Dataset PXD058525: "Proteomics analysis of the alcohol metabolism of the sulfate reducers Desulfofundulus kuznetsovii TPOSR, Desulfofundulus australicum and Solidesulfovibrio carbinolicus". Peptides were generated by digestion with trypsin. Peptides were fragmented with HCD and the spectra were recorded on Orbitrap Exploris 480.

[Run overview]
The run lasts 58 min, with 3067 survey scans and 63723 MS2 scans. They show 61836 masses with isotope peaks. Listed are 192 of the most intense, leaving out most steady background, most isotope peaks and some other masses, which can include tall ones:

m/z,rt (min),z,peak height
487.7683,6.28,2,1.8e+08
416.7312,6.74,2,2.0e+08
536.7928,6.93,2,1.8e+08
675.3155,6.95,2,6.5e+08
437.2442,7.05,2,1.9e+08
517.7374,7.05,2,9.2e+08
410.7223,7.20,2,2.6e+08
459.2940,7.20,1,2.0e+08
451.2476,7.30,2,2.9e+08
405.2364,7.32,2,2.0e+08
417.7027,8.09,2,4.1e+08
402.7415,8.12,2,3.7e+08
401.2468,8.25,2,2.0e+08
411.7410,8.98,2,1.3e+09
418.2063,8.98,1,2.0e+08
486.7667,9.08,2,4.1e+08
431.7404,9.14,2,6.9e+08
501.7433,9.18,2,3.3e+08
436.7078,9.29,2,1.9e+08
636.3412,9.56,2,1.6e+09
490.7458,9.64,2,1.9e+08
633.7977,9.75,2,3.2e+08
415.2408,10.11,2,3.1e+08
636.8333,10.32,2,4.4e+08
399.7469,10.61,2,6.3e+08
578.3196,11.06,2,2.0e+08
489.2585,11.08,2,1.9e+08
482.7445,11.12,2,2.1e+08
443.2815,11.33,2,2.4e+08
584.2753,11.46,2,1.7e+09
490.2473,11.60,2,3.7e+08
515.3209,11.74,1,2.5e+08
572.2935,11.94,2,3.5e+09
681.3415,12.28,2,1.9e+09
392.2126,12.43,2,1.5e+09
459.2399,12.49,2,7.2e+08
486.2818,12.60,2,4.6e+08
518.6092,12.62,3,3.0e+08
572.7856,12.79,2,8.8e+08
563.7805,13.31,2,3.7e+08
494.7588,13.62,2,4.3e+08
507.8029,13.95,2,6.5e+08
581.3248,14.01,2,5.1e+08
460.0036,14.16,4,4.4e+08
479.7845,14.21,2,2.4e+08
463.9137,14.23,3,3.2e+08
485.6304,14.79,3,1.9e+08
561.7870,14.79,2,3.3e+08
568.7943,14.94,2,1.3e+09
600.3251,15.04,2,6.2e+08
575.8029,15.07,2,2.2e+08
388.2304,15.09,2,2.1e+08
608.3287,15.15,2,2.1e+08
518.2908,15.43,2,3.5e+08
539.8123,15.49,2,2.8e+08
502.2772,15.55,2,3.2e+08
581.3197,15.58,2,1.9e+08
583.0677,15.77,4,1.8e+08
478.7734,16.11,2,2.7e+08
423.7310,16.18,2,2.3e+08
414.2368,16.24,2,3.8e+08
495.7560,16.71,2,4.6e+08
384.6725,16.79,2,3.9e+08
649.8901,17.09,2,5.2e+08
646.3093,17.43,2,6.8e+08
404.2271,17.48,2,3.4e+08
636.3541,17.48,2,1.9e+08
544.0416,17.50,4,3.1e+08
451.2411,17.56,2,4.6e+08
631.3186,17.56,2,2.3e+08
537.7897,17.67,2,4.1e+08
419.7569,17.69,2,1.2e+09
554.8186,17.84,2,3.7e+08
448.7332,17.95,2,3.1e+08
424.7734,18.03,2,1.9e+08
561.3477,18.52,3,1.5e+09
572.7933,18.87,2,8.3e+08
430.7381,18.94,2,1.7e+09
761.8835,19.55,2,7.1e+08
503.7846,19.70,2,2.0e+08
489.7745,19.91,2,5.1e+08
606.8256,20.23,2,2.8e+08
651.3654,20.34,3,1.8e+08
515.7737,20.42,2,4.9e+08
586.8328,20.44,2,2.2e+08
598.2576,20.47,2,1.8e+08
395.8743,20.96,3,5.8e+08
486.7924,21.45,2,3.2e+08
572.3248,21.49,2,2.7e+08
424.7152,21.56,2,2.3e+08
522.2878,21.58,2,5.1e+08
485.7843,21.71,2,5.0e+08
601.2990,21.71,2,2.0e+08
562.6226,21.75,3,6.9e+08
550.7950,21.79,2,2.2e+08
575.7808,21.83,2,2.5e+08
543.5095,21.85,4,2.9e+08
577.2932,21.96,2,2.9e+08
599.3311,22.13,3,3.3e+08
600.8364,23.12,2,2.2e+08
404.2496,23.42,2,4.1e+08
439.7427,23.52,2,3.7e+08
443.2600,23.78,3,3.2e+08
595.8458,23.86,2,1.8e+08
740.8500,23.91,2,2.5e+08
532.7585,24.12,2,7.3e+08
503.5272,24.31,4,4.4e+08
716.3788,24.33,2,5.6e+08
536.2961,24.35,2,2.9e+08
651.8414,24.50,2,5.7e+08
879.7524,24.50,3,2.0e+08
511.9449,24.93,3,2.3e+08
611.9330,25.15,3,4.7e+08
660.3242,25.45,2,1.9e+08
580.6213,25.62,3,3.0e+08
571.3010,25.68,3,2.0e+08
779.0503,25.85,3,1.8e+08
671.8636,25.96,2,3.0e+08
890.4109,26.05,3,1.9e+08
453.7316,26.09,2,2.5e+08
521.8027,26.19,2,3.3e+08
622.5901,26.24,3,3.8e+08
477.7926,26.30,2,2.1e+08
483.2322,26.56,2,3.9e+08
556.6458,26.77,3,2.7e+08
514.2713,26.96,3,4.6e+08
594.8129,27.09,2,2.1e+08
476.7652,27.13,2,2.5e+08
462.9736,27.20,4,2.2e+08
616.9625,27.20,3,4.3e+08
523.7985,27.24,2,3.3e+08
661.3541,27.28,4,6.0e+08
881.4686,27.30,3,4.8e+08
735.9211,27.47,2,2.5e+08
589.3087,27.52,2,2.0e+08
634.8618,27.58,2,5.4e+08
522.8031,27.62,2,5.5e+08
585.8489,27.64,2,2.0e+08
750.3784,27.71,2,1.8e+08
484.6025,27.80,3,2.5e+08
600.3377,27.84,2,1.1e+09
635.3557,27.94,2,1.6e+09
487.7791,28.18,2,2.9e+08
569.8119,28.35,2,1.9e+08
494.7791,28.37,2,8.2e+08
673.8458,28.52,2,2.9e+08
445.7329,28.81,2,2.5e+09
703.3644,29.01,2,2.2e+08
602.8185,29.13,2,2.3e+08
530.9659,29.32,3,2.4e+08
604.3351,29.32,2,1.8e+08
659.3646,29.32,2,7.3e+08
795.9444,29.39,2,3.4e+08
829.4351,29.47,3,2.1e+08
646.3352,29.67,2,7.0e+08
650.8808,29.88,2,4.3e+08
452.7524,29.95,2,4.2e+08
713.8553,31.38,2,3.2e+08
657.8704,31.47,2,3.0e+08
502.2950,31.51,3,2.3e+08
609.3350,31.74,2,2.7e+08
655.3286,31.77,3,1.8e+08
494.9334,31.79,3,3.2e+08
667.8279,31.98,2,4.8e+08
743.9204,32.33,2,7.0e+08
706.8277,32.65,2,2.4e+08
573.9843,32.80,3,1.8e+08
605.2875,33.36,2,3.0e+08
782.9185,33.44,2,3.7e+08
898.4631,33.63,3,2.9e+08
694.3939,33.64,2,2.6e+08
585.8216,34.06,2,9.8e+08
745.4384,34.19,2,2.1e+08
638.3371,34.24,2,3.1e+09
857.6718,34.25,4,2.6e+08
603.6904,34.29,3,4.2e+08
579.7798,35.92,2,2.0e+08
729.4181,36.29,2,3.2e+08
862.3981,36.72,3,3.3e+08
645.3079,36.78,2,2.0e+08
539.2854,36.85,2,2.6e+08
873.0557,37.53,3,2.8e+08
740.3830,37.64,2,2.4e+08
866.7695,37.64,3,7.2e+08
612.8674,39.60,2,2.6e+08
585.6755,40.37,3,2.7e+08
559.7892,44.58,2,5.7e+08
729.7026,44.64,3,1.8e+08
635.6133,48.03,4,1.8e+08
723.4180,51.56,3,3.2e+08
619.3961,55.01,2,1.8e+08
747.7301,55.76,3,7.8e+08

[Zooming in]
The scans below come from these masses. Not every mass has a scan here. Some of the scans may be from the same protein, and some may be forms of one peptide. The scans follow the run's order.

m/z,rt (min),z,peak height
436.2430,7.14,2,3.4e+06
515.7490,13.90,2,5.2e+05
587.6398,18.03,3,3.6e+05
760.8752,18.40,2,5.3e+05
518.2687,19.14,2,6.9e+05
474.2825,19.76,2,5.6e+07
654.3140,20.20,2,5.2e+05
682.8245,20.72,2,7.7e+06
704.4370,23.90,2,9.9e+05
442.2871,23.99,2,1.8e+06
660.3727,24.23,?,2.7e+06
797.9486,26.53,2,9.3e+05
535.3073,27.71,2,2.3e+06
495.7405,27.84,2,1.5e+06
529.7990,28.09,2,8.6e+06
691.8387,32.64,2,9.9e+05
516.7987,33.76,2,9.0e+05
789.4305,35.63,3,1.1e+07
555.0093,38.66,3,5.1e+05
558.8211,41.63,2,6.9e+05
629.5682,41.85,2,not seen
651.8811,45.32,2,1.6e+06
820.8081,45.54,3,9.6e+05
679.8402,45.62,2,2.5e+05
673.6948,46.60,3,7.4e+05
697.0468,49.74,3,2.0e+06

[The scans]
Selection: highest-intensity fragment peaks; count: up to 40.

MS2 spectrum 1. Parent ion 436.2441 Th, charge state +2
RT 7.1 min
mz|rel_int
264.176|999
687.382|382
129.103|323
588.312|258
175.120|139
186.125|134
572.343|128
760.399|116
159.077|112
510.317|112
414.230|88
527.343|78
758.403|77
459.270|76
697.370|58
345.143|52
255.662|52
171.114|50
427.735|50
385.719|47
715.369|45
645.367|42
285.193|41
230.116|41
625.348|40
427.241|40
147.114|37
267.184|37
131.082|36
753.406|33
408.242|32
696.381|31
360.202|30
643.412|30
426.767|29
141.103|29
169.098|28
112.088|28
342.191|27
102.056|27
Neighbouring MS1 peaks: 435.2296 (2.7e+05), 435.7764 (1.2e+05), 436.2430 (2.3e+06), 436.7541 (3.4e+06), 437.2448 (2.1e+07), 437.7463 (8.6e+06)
Fragment matches:
175.120  y1 +R
360.202  y3 +QG
459.270  y4 +V
171.114  b2 +VA
697.370  b8
342.191  y3-H2O
427.241  precursor-H2O²⁺
427.735  precursor-NH3²⁺
112.088  imm(R-NH3)
Candidates, best first:
#1 VAGNAVQGR [60%]
From: MFS transporter, FSR family, fosmidomycin resistance protein (SAMN02745218_01010, A0A1M4X691, Desulfofundulus australicus), if the peptide is right

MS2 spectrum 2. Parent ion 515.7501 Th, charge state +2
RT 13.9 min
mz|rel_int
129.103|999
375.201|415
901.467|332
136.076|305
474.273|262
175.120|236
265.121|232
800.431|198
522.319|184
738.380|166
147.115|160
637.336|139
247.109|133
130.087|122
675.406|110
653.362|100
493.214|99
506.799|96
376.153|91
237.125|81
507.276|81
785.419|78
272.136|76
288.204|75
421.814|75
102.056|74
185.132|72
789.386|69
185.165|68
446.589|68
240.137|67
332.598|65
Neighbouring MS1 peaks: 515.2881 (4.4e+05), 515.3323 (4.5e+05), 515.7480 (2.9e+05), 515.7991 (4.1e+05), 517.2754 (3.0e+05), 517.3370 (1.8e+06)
Fragment matches:
147.115  y1 +K
375.201  y4 +GGN
474.273  y5 +V
637.336  y6 +Y
738.380  y7 +T
129.103  y1-H2O
130.087  y1-NH3
376.153  b3-H2O
102.056  a1
265.121  a2
136.076  imm(Y)
Candidates, best first:
#1 EYTYVGGNK [98%]
From: Glycosyltransferase RgtA/B/C/D-like domain-containing protein (C3Y92_00380, A0A4P6HX16, Solidesulfovibrio carbinolicus)

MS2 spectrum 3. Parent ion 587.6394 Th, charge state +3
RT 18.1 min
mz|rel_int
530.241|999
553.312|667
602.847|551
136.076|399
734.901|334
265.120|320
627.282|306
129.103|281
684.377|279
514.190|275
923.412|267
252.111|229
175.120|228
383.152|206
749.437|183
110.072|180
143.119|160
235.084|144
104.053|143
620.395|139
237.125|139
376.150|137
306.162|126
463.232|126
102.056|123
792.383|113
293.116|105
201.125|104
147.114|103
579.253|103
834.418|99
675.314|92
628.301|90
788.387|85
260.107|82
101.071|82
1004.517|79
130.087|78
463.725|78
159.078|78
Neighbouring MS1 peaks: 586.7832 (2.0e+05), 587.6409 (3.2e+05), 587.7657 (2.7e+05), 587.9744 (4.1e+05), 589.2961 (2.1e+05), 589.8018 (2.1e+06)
Fragment matches:
175.120  y1 +R
620.395  y5
749.437  y6 +E
553.312  y10²⁺
602.847  y11²⁺ +V
684.377  y12²⁺ +Y
734.901  y13²⁺ +T
293.116  b2 +EY
376.150  b3-H2O
102.056  a1
265.120  a2
136.076  imm(Y)
Candidates, best first:
#1 EYTYVGGNKEGFIKR [99%]
From: Glycosyltransferase RgtA/B/C/D-like domain-containing protein (C3Y92_00380, A0A4P6HX16, Solidesulfovibrio carbinolicus)

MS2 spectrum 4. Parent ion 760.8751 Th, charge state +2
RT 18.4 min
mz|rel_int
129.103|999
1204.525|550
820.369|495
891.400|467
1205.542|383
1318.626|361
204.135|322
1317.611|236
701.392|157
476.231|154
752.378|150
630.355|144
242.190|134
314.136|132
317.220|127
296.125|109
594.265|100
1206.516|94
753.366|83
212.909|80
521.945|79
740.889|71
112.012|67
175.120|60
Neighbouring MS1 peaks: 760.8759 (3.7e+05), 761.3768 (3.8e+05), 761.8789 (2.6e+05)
Fragment matches:
204.135  y2 +KG
317.220  y3 +L
630.355  y6 +PSE
701.392  y7 +A
476.231  b4
820.369  b8
891.400  b9 +A
1204.525  b12 +PSE
1317.611  b13 +L
242.190  int LK
296.125  int PSE-H2O
314.136  int PSE
1318.626  b13+i
Candidates, best first:
#1 RFGDASADAPSELKG [90%]
From: NADH-quinone oxidoreductase subunit K (nuoK, A0A4V0YQZ8, Solidesulfovibrio carbinolicus)

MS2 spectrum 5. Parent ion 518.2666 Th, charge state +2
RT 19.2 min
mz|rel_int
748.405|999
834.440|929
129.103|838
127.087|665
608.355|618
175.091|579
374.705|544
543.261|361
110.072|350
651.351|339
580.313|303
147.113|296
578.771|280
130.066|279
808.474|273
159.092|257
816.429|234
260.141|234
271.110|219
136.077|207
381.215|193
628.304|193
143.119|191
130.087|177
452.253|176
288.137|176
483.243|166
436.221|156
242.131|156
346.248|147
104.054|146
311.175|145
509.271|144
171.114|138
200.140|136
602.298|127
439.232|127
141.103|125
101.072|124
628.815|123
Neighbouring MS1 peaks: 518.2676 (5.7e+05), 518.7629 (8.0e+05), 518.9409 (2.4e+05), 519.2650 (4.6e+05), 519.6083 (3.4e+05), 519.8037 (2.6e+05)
Fragment matches:
147.113  y1 +K
509.271  y4 +AQY
580.313  y5 +A
651.351  y6 +A
748.405  y7 +P
374.705  y7²⁺
288.137  b2 +WT
129.103  y1-H2O
130.087  y1-NH3
260.141  a2
311.175  int PAAA
439.232  int PAAAQ
602.298  int PAAAQY
101.072  imm(Q)
136.077  imm(Y)
159.092  imm(W)
Candidates, best first:
#1 WTPAAAQYK [90%]
From: Glycosyltransferase RgtA/B/C/D-like domain-containing protein (C3Y92_00380, A0A4P6HX16, Solidesulfovibrio carbinolicus)

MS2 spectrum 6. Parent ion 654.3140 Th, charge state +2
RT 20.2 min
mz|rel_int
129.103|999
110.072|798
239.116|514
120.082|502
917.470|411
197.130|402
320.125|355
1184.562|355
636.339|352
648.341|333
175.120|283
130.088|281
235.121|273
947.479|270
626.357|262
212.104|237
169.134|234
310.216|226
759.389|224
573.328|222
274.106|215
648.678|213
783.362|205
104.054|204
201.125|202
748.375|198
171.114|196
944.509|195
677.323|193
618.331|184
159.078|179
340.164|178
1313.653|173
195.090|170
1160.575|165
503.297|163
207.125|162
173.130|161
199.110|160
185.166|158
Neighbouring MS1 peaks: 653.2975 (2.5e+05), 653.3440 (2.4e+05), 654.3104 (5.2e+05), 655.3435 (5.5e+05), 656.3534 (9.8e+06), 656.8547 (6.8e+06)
Fragment matches:
573.328  y5
759.389  y7 +DA
917.470  y9 +SA
320.125  b3 +FGD
129.103  y1-H2O
130.088  y1-NH3
626.357  y6-H2O
120.082  imm(F)
Candidates, best first:
#1 FGDASADAPSELK [80%]
From: NADH-quinone oxidoreductase subunit K (nuoK, A0A4V0YQZ8, Solidesulfovibrio carbinolicus), if the peptide is right

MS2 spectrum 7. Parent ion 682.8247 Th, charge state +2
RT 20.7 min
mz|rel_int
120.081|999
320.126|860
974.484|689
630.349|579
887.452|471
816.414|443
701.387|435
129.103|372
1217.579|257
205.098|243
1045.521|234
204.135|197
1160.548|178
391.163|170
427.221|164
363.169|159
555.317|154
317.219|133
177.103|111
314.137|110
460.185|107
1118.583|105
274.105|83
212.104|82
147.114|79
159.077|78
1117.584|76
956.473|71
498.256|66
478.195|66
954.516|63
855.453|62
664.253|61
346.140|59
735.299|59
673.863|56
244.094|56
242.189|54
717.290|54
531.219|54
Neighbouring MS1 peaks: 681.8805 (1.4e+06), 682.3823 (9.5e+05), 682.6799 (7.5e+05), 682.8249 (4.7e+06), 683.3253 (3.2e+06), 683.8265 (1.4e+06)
Compared with scan 4, the neutral mass is about 156.10 Da lighter. The peaks in common include scan 4's y2, y3, y6 and y7. Shifted by that mass: scan 4's b4 to 320.126 (b3 here), b9 to 735.299 (b8 here).
Fragment matches:
204.135  y2 +KG
317.219  y3 +L
630.349  y6 +PSE
701.387  y7 +A
816.414  y8 +D
887.452  y9 +A
974.484  y10 +S
1045.521  y11 +A
1160.548  y12 +D
1217.579  y13 +G
205.098  b2 +FG
320.126  b3 +D
391.163  b4 +A
478.195  b5 +S
735.299  b8 +ADA
956.473  y10-H2O
460.185  b5-H2O
531.219  b6-H2O
717.290  b8-H2O
177.103  a2
363.169  a4
159.077  int AS
242.189  int LK
244.094  int GDA
274.105  int DAS
314.137  int PSE
427.221  int PSEL
555.317  int PSELK
120.081  imm(F)
Candidates, best first:
#1 FGDASADAPSELKG [99%]
From: NADH-quinone oxidoreductase subunit K (nuoK, A0A4V0YQZ8, Solidesulfovibrio carbinolicus)

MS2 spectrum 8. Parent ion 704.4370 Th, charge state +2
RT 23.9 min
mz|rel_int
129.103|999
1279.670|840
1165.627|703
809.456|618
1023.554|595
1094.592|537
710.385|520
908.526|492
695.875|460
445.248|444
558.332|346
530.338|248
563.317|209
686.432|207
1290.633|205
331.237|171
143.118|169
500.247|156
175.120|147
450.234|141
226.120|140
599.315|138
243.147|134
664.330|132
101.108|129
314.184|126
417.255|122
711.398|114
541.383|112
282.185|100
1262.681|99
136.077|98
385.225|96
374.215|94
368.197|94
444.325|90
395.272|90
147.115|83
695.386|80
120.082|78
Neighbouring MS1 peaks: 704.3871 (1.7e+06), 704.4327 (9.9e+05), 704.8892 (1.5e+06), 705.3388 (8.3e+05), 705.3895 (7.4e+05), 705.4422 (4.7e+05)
Fragment matches: no ion series assigned
Candidates, best first: not identified
Part of the spectrum fits: KNAADVVFLSTSR [z=2] - y1 175.120, b2 243.147, b3 314.184, y4 450.234, b5 500.247, y5 563.317, b6 599.315, y6 710.385, y7 809.456, y8 908.526, y11 1165.627, y12 1279.670

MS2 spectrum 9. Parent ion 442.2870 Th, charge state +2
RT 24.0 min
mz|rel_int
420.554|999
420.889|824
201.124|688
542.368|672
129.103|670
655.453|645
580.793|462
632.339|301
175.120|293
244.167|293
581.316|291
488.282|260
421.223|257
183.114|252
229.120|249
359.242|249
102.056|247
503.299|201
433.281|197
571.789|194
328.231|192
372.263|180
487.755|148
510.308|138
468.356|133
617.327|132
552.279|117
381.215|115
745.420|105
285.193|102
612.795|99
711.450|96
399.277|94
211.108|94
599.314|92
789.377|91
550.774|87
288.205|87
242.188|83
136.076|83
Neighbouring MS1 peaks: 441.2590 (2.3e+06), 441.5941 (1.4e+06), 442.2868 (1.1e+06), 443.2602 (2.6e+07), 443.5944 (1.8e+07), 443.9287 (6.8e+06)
Fragment matches: no ion series assigned
Candidates, best first: none found
Part of the spectrum fits: KLLLAGDEEALR [z=3] - y1 175.120, b2 242.188, y2 288.205, y3 359.242, b4 468.356, y4 488.282, y5 617.327, y7 789.377

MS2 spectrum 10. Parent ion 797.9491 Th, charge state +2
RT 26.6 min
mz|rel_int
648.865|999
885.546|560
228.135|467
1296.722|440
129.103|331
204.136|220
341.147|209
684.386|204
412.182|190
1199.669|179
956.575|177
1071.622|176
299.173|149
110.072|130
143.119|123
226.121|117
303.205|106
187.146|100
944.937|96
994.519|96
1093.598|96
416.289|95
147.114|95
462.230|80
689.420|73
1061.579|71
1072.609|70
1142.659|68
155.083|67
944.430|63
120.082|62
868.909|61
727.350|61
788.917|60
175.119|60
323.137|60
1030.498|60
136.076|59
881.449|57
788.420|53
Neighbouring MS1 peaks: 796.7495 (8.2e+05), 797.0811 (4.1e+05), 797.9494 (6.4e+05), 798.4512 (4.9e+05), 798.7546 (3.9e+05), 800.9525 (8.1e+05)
Fragment matches:
147.114  y1 +K
204.136  y2 +G
303.205  y3 +V
416.289  y4 +I
689.420  y7 +SSV
885.546  y9 +PV
956.575  y10 +A
1199.669  y13 +GAD
1296.722  y14 +P
648.865  y14²⁺
684.386  y15²⁺ +A
228.135  b2 +LN
299.173  b3 +A
129.103  y1-H2O
155.083  int PG
226.121  int APG
341.147  int PGAD
412.182  int PGADA
Candidates, best first:
#1 LNAPGADAPVSSVIVGK [99%]
From: Glycosyltransferase RgtA/B/C/D-like domain-containing protein (C3Y92_00380, A0A4P6HX16, Solidesulfovibrio carbinolicus)

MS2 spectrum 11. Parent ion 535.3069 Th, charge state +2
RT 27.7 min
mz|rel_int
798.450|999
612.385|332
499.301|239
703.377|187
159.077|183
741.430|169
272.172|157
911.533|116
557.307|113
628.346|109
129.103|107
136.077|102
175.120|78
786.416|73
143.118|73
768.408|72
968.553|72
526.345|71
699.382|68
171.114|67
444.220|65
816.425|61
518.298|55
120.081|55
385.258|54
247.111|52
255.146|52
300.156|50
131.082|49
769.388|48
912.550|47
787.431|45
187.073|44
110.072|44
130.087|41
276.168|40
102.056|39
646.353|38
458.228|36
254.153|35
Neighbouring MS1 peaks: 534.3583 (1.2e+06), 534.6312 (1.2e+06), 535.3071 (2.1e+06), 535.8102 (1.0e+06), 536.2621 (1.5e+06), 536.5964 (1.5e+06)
Fragment matches:
175.120  y1 +R
272.172  y2 +P
385.258  y3 +L
499.301  y4 +N
612.385  y5 +I
741.430  y6 +E
911.533  y8 +LG
968.553  y9 +G
159.077  b2 +TG
458.228  b5 +LGE
798.450  b8 +INL
255.146  y2-NH3
254.153  b3-H2O
131.082  a2
143.118  int GL-CO
171.114  int GL
187.073  int GE
300.156  int LGE
102.056  imm(E)
Candidates, best first:
#1 TGLGEINLPR [99%]
From: Aspartate ammonia-lyase (aspA, A0A4P6HWY9, Solidesulfovibrio carbinolicus)

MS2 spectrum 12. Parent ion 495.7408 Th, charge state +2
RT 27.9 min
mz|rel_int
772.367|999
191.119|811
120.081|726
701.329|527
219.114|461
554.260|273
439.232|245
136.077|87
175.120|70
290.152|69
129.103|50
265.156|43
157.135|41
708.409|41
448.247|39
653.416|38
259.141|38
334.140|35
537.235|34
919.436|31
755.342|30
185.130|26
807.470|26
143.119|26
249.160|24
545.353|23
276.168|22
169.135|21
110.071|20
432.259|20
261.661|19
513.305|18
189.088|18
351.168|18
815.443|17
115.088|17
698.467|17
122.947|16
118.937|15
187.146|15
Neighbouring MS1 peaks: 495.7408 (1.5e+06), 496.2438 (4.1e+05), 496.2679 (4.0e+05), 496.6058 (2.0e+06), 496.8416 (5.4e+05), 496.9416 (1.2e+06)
Fragment matches:
175.120  y1 +R
276.168  y2 +T
439.232  y3 +Y
554.260  y4 +D
701.329  y5 +F
351.168  y5²⁺
772.367  y6 +A
919.436  y7 +F
219.114  b2 +AF
290.152  b3 +A
259.141  y2-NH3
537.235  y4-NH3
755.342  y6-NH3
191.119  a2
334.140  int AFD
120.081  imm(F)
136.077  imm(Y)
Candidates, best first:
#1 AFAFDYTR [99%]
From: Glycosyltransferase RgtA/B/C/D-like domain-containing protein (C3Y92_00380, A0A4P6HX16, Solidesulfovibrio carbinolicus)

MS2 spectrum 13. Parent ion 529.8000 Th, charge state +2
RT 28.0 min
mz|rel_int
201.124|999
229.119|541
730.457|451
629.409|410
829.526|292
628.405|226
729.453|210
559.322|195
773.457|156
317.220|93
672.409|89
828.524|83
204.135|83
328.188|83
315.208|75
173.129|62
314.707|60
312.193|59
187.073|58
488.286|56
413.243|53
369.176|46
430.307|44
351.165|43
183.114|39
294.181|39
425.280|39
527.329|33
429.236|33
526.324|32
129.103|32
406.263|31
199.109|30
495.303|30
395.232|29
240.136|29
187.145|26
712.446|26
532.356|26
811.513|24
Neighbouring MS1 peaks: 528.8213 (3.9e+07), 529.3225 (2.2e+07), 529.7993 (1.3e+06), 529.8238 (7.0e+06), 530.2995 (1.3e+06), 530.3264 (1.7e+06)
Fragment matches:
488.286  y4
559.322  y5 +A
672.409  y6 +L
773.457  y7 +T
187.073  b2 +EG
369.176  b4-H2O
Candidates, best first:
#1 EGVTLAELAR [90%]
From: Polyprenyl synthetase (C3Y92_09320, A0A4P6HJV2, Solidesulfovibrio carbinolicus)
Probable second peptide in the scan: DLVTPTIIGK [z=2] - y2 204.135, b2 229.119, y3 317.220, b3 328.188, b4 429.236, y4 430.307, y6 628.405, y7 729.453, y8 828.524

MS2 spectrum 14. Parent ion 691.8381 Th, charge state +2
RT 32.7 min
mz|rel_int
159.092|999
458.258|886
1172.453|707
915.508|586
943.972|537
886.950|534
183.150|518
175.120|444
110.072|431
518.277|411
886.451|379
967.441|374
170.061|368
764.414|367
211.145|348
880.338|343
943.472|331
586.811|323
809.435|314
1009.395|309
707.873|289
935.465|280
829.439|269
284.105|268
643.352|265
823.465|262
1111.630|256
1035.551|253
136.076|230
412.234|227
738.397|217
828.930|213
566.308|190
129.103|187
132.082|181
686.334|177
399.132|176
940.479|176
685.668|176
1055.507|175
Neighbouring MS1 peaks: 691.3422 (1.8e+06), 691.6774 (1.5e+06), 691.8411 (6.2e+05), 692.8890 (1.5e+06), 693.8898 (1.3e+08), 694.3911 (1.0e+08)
Fragment matches:
175.120  y1 +R
566.308  y4 +PFF
738.397  y6 +AT
809.435  y7 +A
940.479  y8 +M
1055.507  y9 +D
Candidates, best first:
#1 AGPTDMAATPFFR picked at isotope +1 [90%]
From: Glycosyltransferase RgtA/B/C/D-like domain-containing protein (C3Y92_00380, A0A4P6HX16, Solidesulfovibrio carbinolicus)

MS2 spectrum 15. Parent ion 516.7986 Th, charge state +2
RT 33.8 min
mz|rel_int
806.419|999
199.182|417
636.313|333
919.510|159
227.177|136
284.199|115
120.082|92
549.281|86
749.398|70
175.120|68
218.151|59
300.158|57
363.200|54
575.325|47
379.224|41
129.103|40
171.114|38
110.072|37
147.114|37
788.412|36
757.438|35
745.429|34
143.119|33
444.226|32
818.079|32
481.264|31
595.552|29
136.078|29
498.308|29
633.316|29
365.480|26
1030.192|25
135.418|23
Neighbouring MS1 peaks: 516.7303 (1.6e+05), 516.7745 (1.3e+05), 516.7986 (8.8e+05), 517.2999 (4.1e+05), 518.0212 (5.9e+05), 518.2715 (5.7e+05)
Fragment matches:
175.120  y1 +R
363.200  y3 +ST
549.281  y4 +W
636.313  y5 +S
749.398  y6 +L
806.419  y7 +G
919.510  y8 +L
227.177  b2 +LL
284.199  b3 +G
788.412  y7-H2O
199.182  a2
143.119  int LG-CO
171.114  int LG
444.226  int GLSW
Candidates, best first:
#1 LLGLSWSTR [99%]
From: Uncharacterized protein (C3Y92_07585, A0A4P6HKF1, Solidesulfovibrio carbinolicus)

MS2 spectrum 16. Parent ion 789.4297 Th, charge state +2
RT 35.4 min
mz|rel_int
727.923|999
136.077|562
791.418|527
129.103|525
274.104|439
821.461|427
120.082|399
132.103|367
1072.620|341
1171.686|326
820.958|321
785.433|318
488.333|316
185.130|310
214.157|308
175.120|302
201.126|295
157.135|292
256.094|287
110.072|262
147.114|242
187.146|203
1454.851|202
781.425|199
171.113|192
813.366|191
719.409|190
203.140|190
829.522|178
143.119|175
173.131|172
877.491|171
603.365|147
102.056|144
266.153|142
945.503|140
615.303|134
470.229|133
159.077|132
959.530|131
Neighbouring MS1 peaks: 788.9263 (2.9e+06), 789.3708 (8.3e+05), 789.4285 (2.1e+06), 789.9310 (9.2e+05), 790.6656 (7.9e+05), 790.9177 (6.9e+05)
Fragment matches: no ion series assigned
Candidates, best first: unknown

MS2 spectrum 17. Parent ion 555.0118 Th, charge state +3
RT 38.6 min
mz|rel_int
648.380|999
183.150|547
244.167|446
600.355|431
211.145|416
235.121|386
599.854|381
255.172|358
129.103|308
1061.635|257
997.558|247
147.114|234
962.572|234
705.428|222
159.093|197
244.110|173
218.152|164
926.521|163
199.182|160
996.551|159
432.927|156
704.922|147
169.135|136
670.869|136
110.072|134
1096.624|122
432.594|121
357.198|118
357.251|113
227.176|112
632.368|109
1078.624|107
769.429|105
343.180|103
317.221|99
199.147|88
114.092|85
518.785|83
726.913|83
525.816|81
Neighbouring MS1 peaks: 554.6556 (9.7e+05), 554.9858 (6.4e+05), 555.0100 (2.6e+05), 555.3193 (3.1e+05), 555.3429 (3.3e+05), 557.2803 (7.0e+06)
Fragment matches: no ion series assigned
Candidates, best first: unidentified

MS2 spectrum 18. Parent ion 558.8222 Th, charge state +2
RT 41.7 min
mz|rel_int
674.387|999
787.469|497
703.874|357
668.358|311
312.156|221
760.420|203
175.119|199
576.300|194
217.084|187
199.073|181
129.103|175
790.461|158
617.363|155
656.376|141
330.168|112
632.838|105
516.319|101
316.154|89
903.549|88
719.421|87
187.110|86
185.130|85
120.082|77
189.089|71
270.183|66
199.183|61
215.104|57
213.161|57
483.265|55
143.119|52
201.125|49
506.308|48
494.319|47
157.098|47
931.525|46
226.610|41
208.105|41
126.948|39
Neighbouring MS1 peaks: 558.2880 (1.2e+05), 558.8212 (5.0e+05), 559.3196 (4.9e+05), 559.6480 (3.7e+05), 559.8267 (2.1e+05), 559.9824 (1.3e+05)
Fragment matches:
175.119  y1 +R
516.319  y4 +LLD
617.363  y5 +T
674.387  y6 +G
787.469  y7 +L
217.084  b2 +ES
330.168  b3 +L
656.376  y6-H2O
199.073  b2-H2O
312.156  b3-H2O
189.089  a2
201.125  int SL
Candidates, best first:
#1 ESLLGTLLDR [99%]
From: Uncharacterized protein (C3Y92_15925, A0A4P6HN19, Solidesulfovibrio carbinolicus)

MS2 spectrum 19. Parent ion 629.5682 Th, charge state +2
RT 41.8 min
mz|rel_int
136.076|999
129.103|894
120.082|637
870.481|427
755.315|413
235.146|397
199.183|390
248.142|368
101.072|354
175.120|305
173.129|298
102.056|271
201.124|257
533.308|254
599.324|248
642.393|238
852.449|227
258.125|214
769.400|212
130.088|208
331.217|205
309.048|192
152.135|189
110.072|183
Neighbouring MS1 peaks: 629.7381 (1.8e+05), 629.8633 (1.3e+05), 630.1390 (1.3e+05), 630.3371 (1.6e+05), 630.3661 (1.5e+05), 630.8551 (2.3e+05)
Fragment matches: no ion series assigned
Candidates, best first: none found

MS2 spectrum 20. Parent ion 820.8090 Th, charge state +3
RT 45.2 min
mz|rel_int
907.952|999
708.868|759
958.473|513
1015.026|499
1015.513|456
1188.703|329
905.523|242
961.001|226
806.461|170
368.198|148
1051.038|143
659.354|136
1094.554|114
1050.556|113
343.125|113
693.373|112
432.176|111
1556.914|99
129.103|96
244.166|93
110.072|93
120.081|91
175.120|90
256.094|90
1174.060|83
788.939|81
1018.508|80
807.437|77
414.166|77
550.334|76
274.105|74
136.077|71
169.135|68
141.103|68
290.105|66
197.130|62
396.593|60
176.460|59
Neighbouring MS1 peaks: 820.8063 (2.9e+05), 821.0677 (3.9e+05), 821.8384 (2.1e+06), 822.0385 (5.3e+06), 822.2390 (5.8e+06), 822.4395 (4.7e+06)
Fragment matches:
175.120  y1 +R
550.334  y4 +YVL
1188.703  y10
693.373  b7
806.461  b8 +L
905.523  b9 +V
110.072  imm(H)
136.077  imm(Y)
Candidates, best first:
#1 LHALSGNLVPAAQPDLSILYVLR [90%]
From: Uncharacterized protein (C3Y92_07585, A0A4P6HKF1, Solidesulfovibrio carbinolicus)

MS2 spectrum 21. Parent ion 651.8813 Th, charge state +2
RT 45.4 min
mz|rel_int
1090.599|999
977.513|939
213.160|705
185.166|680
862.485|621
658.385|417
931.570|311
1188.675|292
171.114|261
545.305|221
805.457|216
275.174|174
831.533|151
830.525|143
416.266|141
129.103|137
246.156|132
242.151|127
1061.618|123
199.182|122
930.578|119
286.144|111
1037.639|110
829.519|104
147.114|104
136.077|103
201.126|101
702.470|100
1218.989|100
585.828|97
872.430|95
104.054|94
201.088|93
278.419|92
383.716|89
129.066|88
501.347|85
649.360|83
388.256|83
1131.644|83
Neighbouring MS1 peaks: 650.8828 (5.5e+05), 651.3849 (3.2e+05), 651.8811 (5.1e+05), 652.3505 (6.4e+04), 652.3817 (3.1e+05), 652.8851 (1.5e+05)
Fragment matches:
246.156  y2 +AR
416.266  y4 +AV
545.305  y5 +E
658.385  y6 +L
805.457  y7 +F
862.485  y8 +G
977.513  y9 +D
1090.599  y10 +L
213.160  b2 +VL
185.166  a2
201.088  int EA
Candidates, best first:
#1 VLLDGFLEAVAR [99%]
From: Uncharacterized protein (C3Y92_15925, A0A4P6HN19, Solidesulfovibrio carbinolicus)
Probable second peptide in the scan: IGAETGASILLGAK [z=2] - y1 147.114, b2 171.114, b3 242.151, y3 275.174, y4 388.256, y9 829.519

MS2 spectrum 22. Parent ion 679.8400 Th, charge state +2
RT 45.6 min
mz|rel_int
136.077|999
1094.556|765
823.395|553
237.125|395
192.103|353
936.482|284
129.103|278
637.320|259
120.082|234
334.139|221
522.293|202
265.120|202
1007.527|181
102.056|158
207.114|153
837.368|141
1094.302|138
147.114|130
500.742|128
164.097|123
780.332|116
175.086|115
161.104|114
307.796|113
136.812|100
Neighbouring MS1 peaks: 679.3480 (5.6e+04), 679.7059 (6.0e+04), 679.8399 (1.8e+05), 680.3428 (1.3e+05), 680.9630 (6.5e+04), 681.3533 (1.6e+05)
Fragment matches:
147.114  y1 +K
522.293  y4 +LFD
637.320  y5 +D
823.395  y6 +W
936.482  y7 +L
1007.527  y8 +A
1094.556  y9 +S
265.120  b2 +YT
837.368  b7
129.103  y1-H2O
334.139  b3-H2O
237.125  a2
120.082  imm(F)
136.077  imm(Y)
Candidates, best first:
#1 YTSALWDLFDK [99%]
From: Amino acid/amide ABC transporter substrate-binding protein, HAAT family (SAMN02745218_00362, A0A1M4TZX9, Desulfofundulus australicus)

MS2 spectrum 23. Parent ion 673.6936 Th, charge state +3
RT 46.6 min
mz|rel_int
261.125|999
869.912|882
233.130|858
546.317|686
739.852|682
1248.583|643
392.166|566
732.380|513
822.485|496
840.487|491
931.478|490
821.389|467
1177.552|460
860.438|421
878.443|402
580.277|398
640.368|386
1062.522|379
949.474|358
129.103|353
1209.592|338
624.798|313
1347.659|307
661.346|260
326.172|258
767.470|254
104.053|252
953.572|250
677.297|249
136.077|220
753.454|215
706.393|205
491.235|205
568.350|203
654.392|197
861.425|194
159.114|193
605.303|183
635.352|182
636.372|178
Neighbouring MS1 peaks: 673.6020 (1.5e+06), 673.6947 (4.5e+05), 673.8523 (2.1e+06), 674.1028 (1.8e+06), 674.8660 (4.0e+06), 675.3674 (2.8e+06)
Fragment matches:
635.352  y5
706.393  y6 +A
878.443  y8 +GD
949.474  y9 +A
1209.592  y11 +PY
605.303  y11²⁺
568.350  b7
860.438  y8-H2O
861.425  y8-NH3
931.478  y9-H2O
136.077  imm(Y)
Candidates, best first:
#1 VAAAIAAIEPYAGDAAEFLR [90%]
From: Polyprenyl synthetase (C3Y92_09320, A0A4P6HJV2, Solidesulfovibrio carbinolicus)
Probable second peptide in the scan: SVKPLDLSLPYMVADMAQADWGRK [z=4] - y4 546.317, b6 640.368, y5 661.346, y6 732.380, b7 753.454, b8 840.487, b9 953.572, y9 1062.522, y10 1177.552, y11 1248.583, y12 1347.659

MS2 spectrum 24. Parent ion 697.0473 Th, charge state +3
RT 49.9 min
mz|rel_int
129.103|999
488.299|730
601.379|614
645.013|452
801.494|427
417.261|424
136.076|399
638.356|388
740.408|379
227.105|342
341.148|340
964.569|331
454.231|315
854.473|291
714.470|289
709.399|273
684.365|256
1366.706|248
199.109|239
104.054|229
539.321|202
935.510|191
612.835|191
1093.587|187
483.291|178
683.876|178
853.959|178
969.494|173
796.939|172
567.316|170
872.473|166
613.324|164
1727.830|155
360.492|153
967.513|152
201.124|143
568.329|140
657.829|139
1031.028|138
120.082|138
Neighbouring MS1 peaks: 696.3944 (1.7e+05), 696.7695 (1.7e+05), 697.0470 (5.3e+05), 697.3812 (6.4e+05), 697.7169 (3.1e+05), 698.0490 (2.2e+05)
Fragment matches:
417.261  y4
488.299  y5 +A
601.379  y6 +L
714.470  y7 +L
801.494  y8 +S
964.569  y9 +Y
1093.587  y10 +E
612.835  y11²⁺ +M
1366.706  y13 +AA
740.408  y14²⁺ +L
796.939  y15²⁺ +L
853.959  y16²⁺ +N
645.013  y18³⁺ +PE
129.103  a2
199.109  int PE-CO
201.124  int SL
227.105  int PE
341.148  int PEN
454.231  int PENL
567.316  int PENLL
638.356  int PENLLA
104.054  imm(M)
136.076  imm(Y)
Candidates, best first:
#1 GVPENLLAAMEYSLLAGGKR [99%]
From: Polyprenyl synthetase (C3Y92_09320, A0A4P6HJV2, Solidesulfovibrio carbinolicus)

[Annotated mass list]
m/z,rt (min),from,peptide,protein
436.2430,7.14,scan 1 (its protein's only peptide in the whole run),VAGNAVQGR (uncertain),"MFS transporter, FSR family, fosmidomycin resistance protein (A0A1M4X691), if the peptide is right (rests on one peptide)"
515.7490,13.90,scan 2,EYTYVGGNK,Glycosyltransferase RgtA/B/C/D-like domain-containing protein (A0A4P6HX16)
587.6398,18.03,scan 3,EYTYVGGNKEGFIKR,Glycosyltransferase RgtA/B/C/D-like domain-containing protein (A0A4P6HX16)
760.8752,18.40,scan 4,RFGDASADAPSELKG,nuoK
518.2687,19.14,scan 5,WTPAAAQYK,Glycosyltransferase RgtA/B/C/D-like domain-containing protein (A0A4P6HX16)
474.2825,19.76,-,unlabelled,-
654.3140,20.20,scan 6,FGDASADAPSELK (uncertain),"nuoK, if the peptide is right"
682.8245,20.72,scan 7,FGDASADAPSELKG,nuoK
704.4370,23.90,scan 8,unlabelled,-
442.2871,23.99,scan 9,unlabelled,-
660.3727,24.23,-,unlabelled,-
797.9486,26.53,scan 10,LNAPGADAPVSSVIVGK,Glycosyltransferase RgtA/B/C/D-like domain-containing protein (A0A4P6HX16)
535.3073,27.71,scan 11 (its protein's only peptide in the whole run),TGLGEINLPR,aspA (rests on one peptide)
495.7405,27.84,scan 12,AFAFDYTR,Glycosyltransferase RgtA/B/C/D-like domain-containing protein (A0A4P6HX16)
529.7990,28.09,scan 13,EGVTLAELAR,Polyprenyl synthetase (A0A4P6HJV2)
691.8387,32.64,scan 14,AGPTDMAATPFFR picked at isotope +1,Glycosyltransferase RgtA/B/C/D-like domain-containing protein (A0A4P6HX16)
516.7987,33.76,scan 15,LLGLSWSTR,Uncharacterized protein (A0A4P6HKF1)
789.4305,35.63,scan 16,unlabelled,-
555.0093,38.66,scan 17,unlabelled,-
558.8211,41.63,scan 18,ESLLGTLLDR,Uncharacterized protein (A0A4P6HN19)
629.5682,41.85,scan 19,unlabelled,-
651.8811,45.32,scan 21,VLLDGFLEAVAR,Uncharacterized protein (A0A4P6HN19)
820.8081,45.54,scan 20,LHALSGNLVPAAQPDLSILYVLR,Uncharacterized protein (A0A4P6HKF1)
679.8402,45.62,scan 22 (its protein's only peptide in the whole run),YTSALWDLFDK,"Amino acid/amide ABC transporter substrate-binding protein, HAAT family (A0A1M4TZX9) (rests on one peptide)"
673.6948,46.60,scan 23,VAAAIAAIEPYAGDAAEFLR,Polyprenyl synthetase (A0A4P6HJV2)
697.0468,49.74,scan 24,GVPENLLAAMEYSLLAGGKR,Polyprenyl synthetase (A0A4P6HJV2)

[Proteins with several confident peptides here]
- Scans 2, 3, 5, 10, 12 and 14: 6 peptides of Glycosyltransferase RgtA/B/C/D-like domain-containing protein (C3Y92_00380, A0A4P6HX16, Solidesulfovibrio carbinolicus). These scans cover residues 430-461, 484-504 and 758-766 of its 798 residues.
- Scans 4 and 7: 2 peptides of NADH-quinone oxidoreductase subunit K (nuoK, A0A4V0YQZ8, Solidesulfovibrio carbinolicus). These scans cover residues 88-102 of its 102 residues. Scan 6 may belong here too.
- Scans 13, 23 and 24: 3 peptides of Polyprenyl synthetase (C3Y92_09320, A0A4P6HJV2, Solidesulfovibrio carbinolicus). These scans cover residues 30-49, 170-179 and 269-288 of its 299 residues.
- Scans 15 and 20: 2 peptides of Uncharacterized protein (C3Y92_07585, A0A4P6HKF1, Solidesulfovibrio carbinolicus). These scans cover residues 24-32 and 233-255 of its 305 residues.
- Scans 18 and 21: 2 peptides of Uncharacterized protein (C3Y92_15925, A0A4P6HN19, Solidesulfovibrio carbinolicus). These scans cover residues 248-259 and 347-356 of its 437 residues.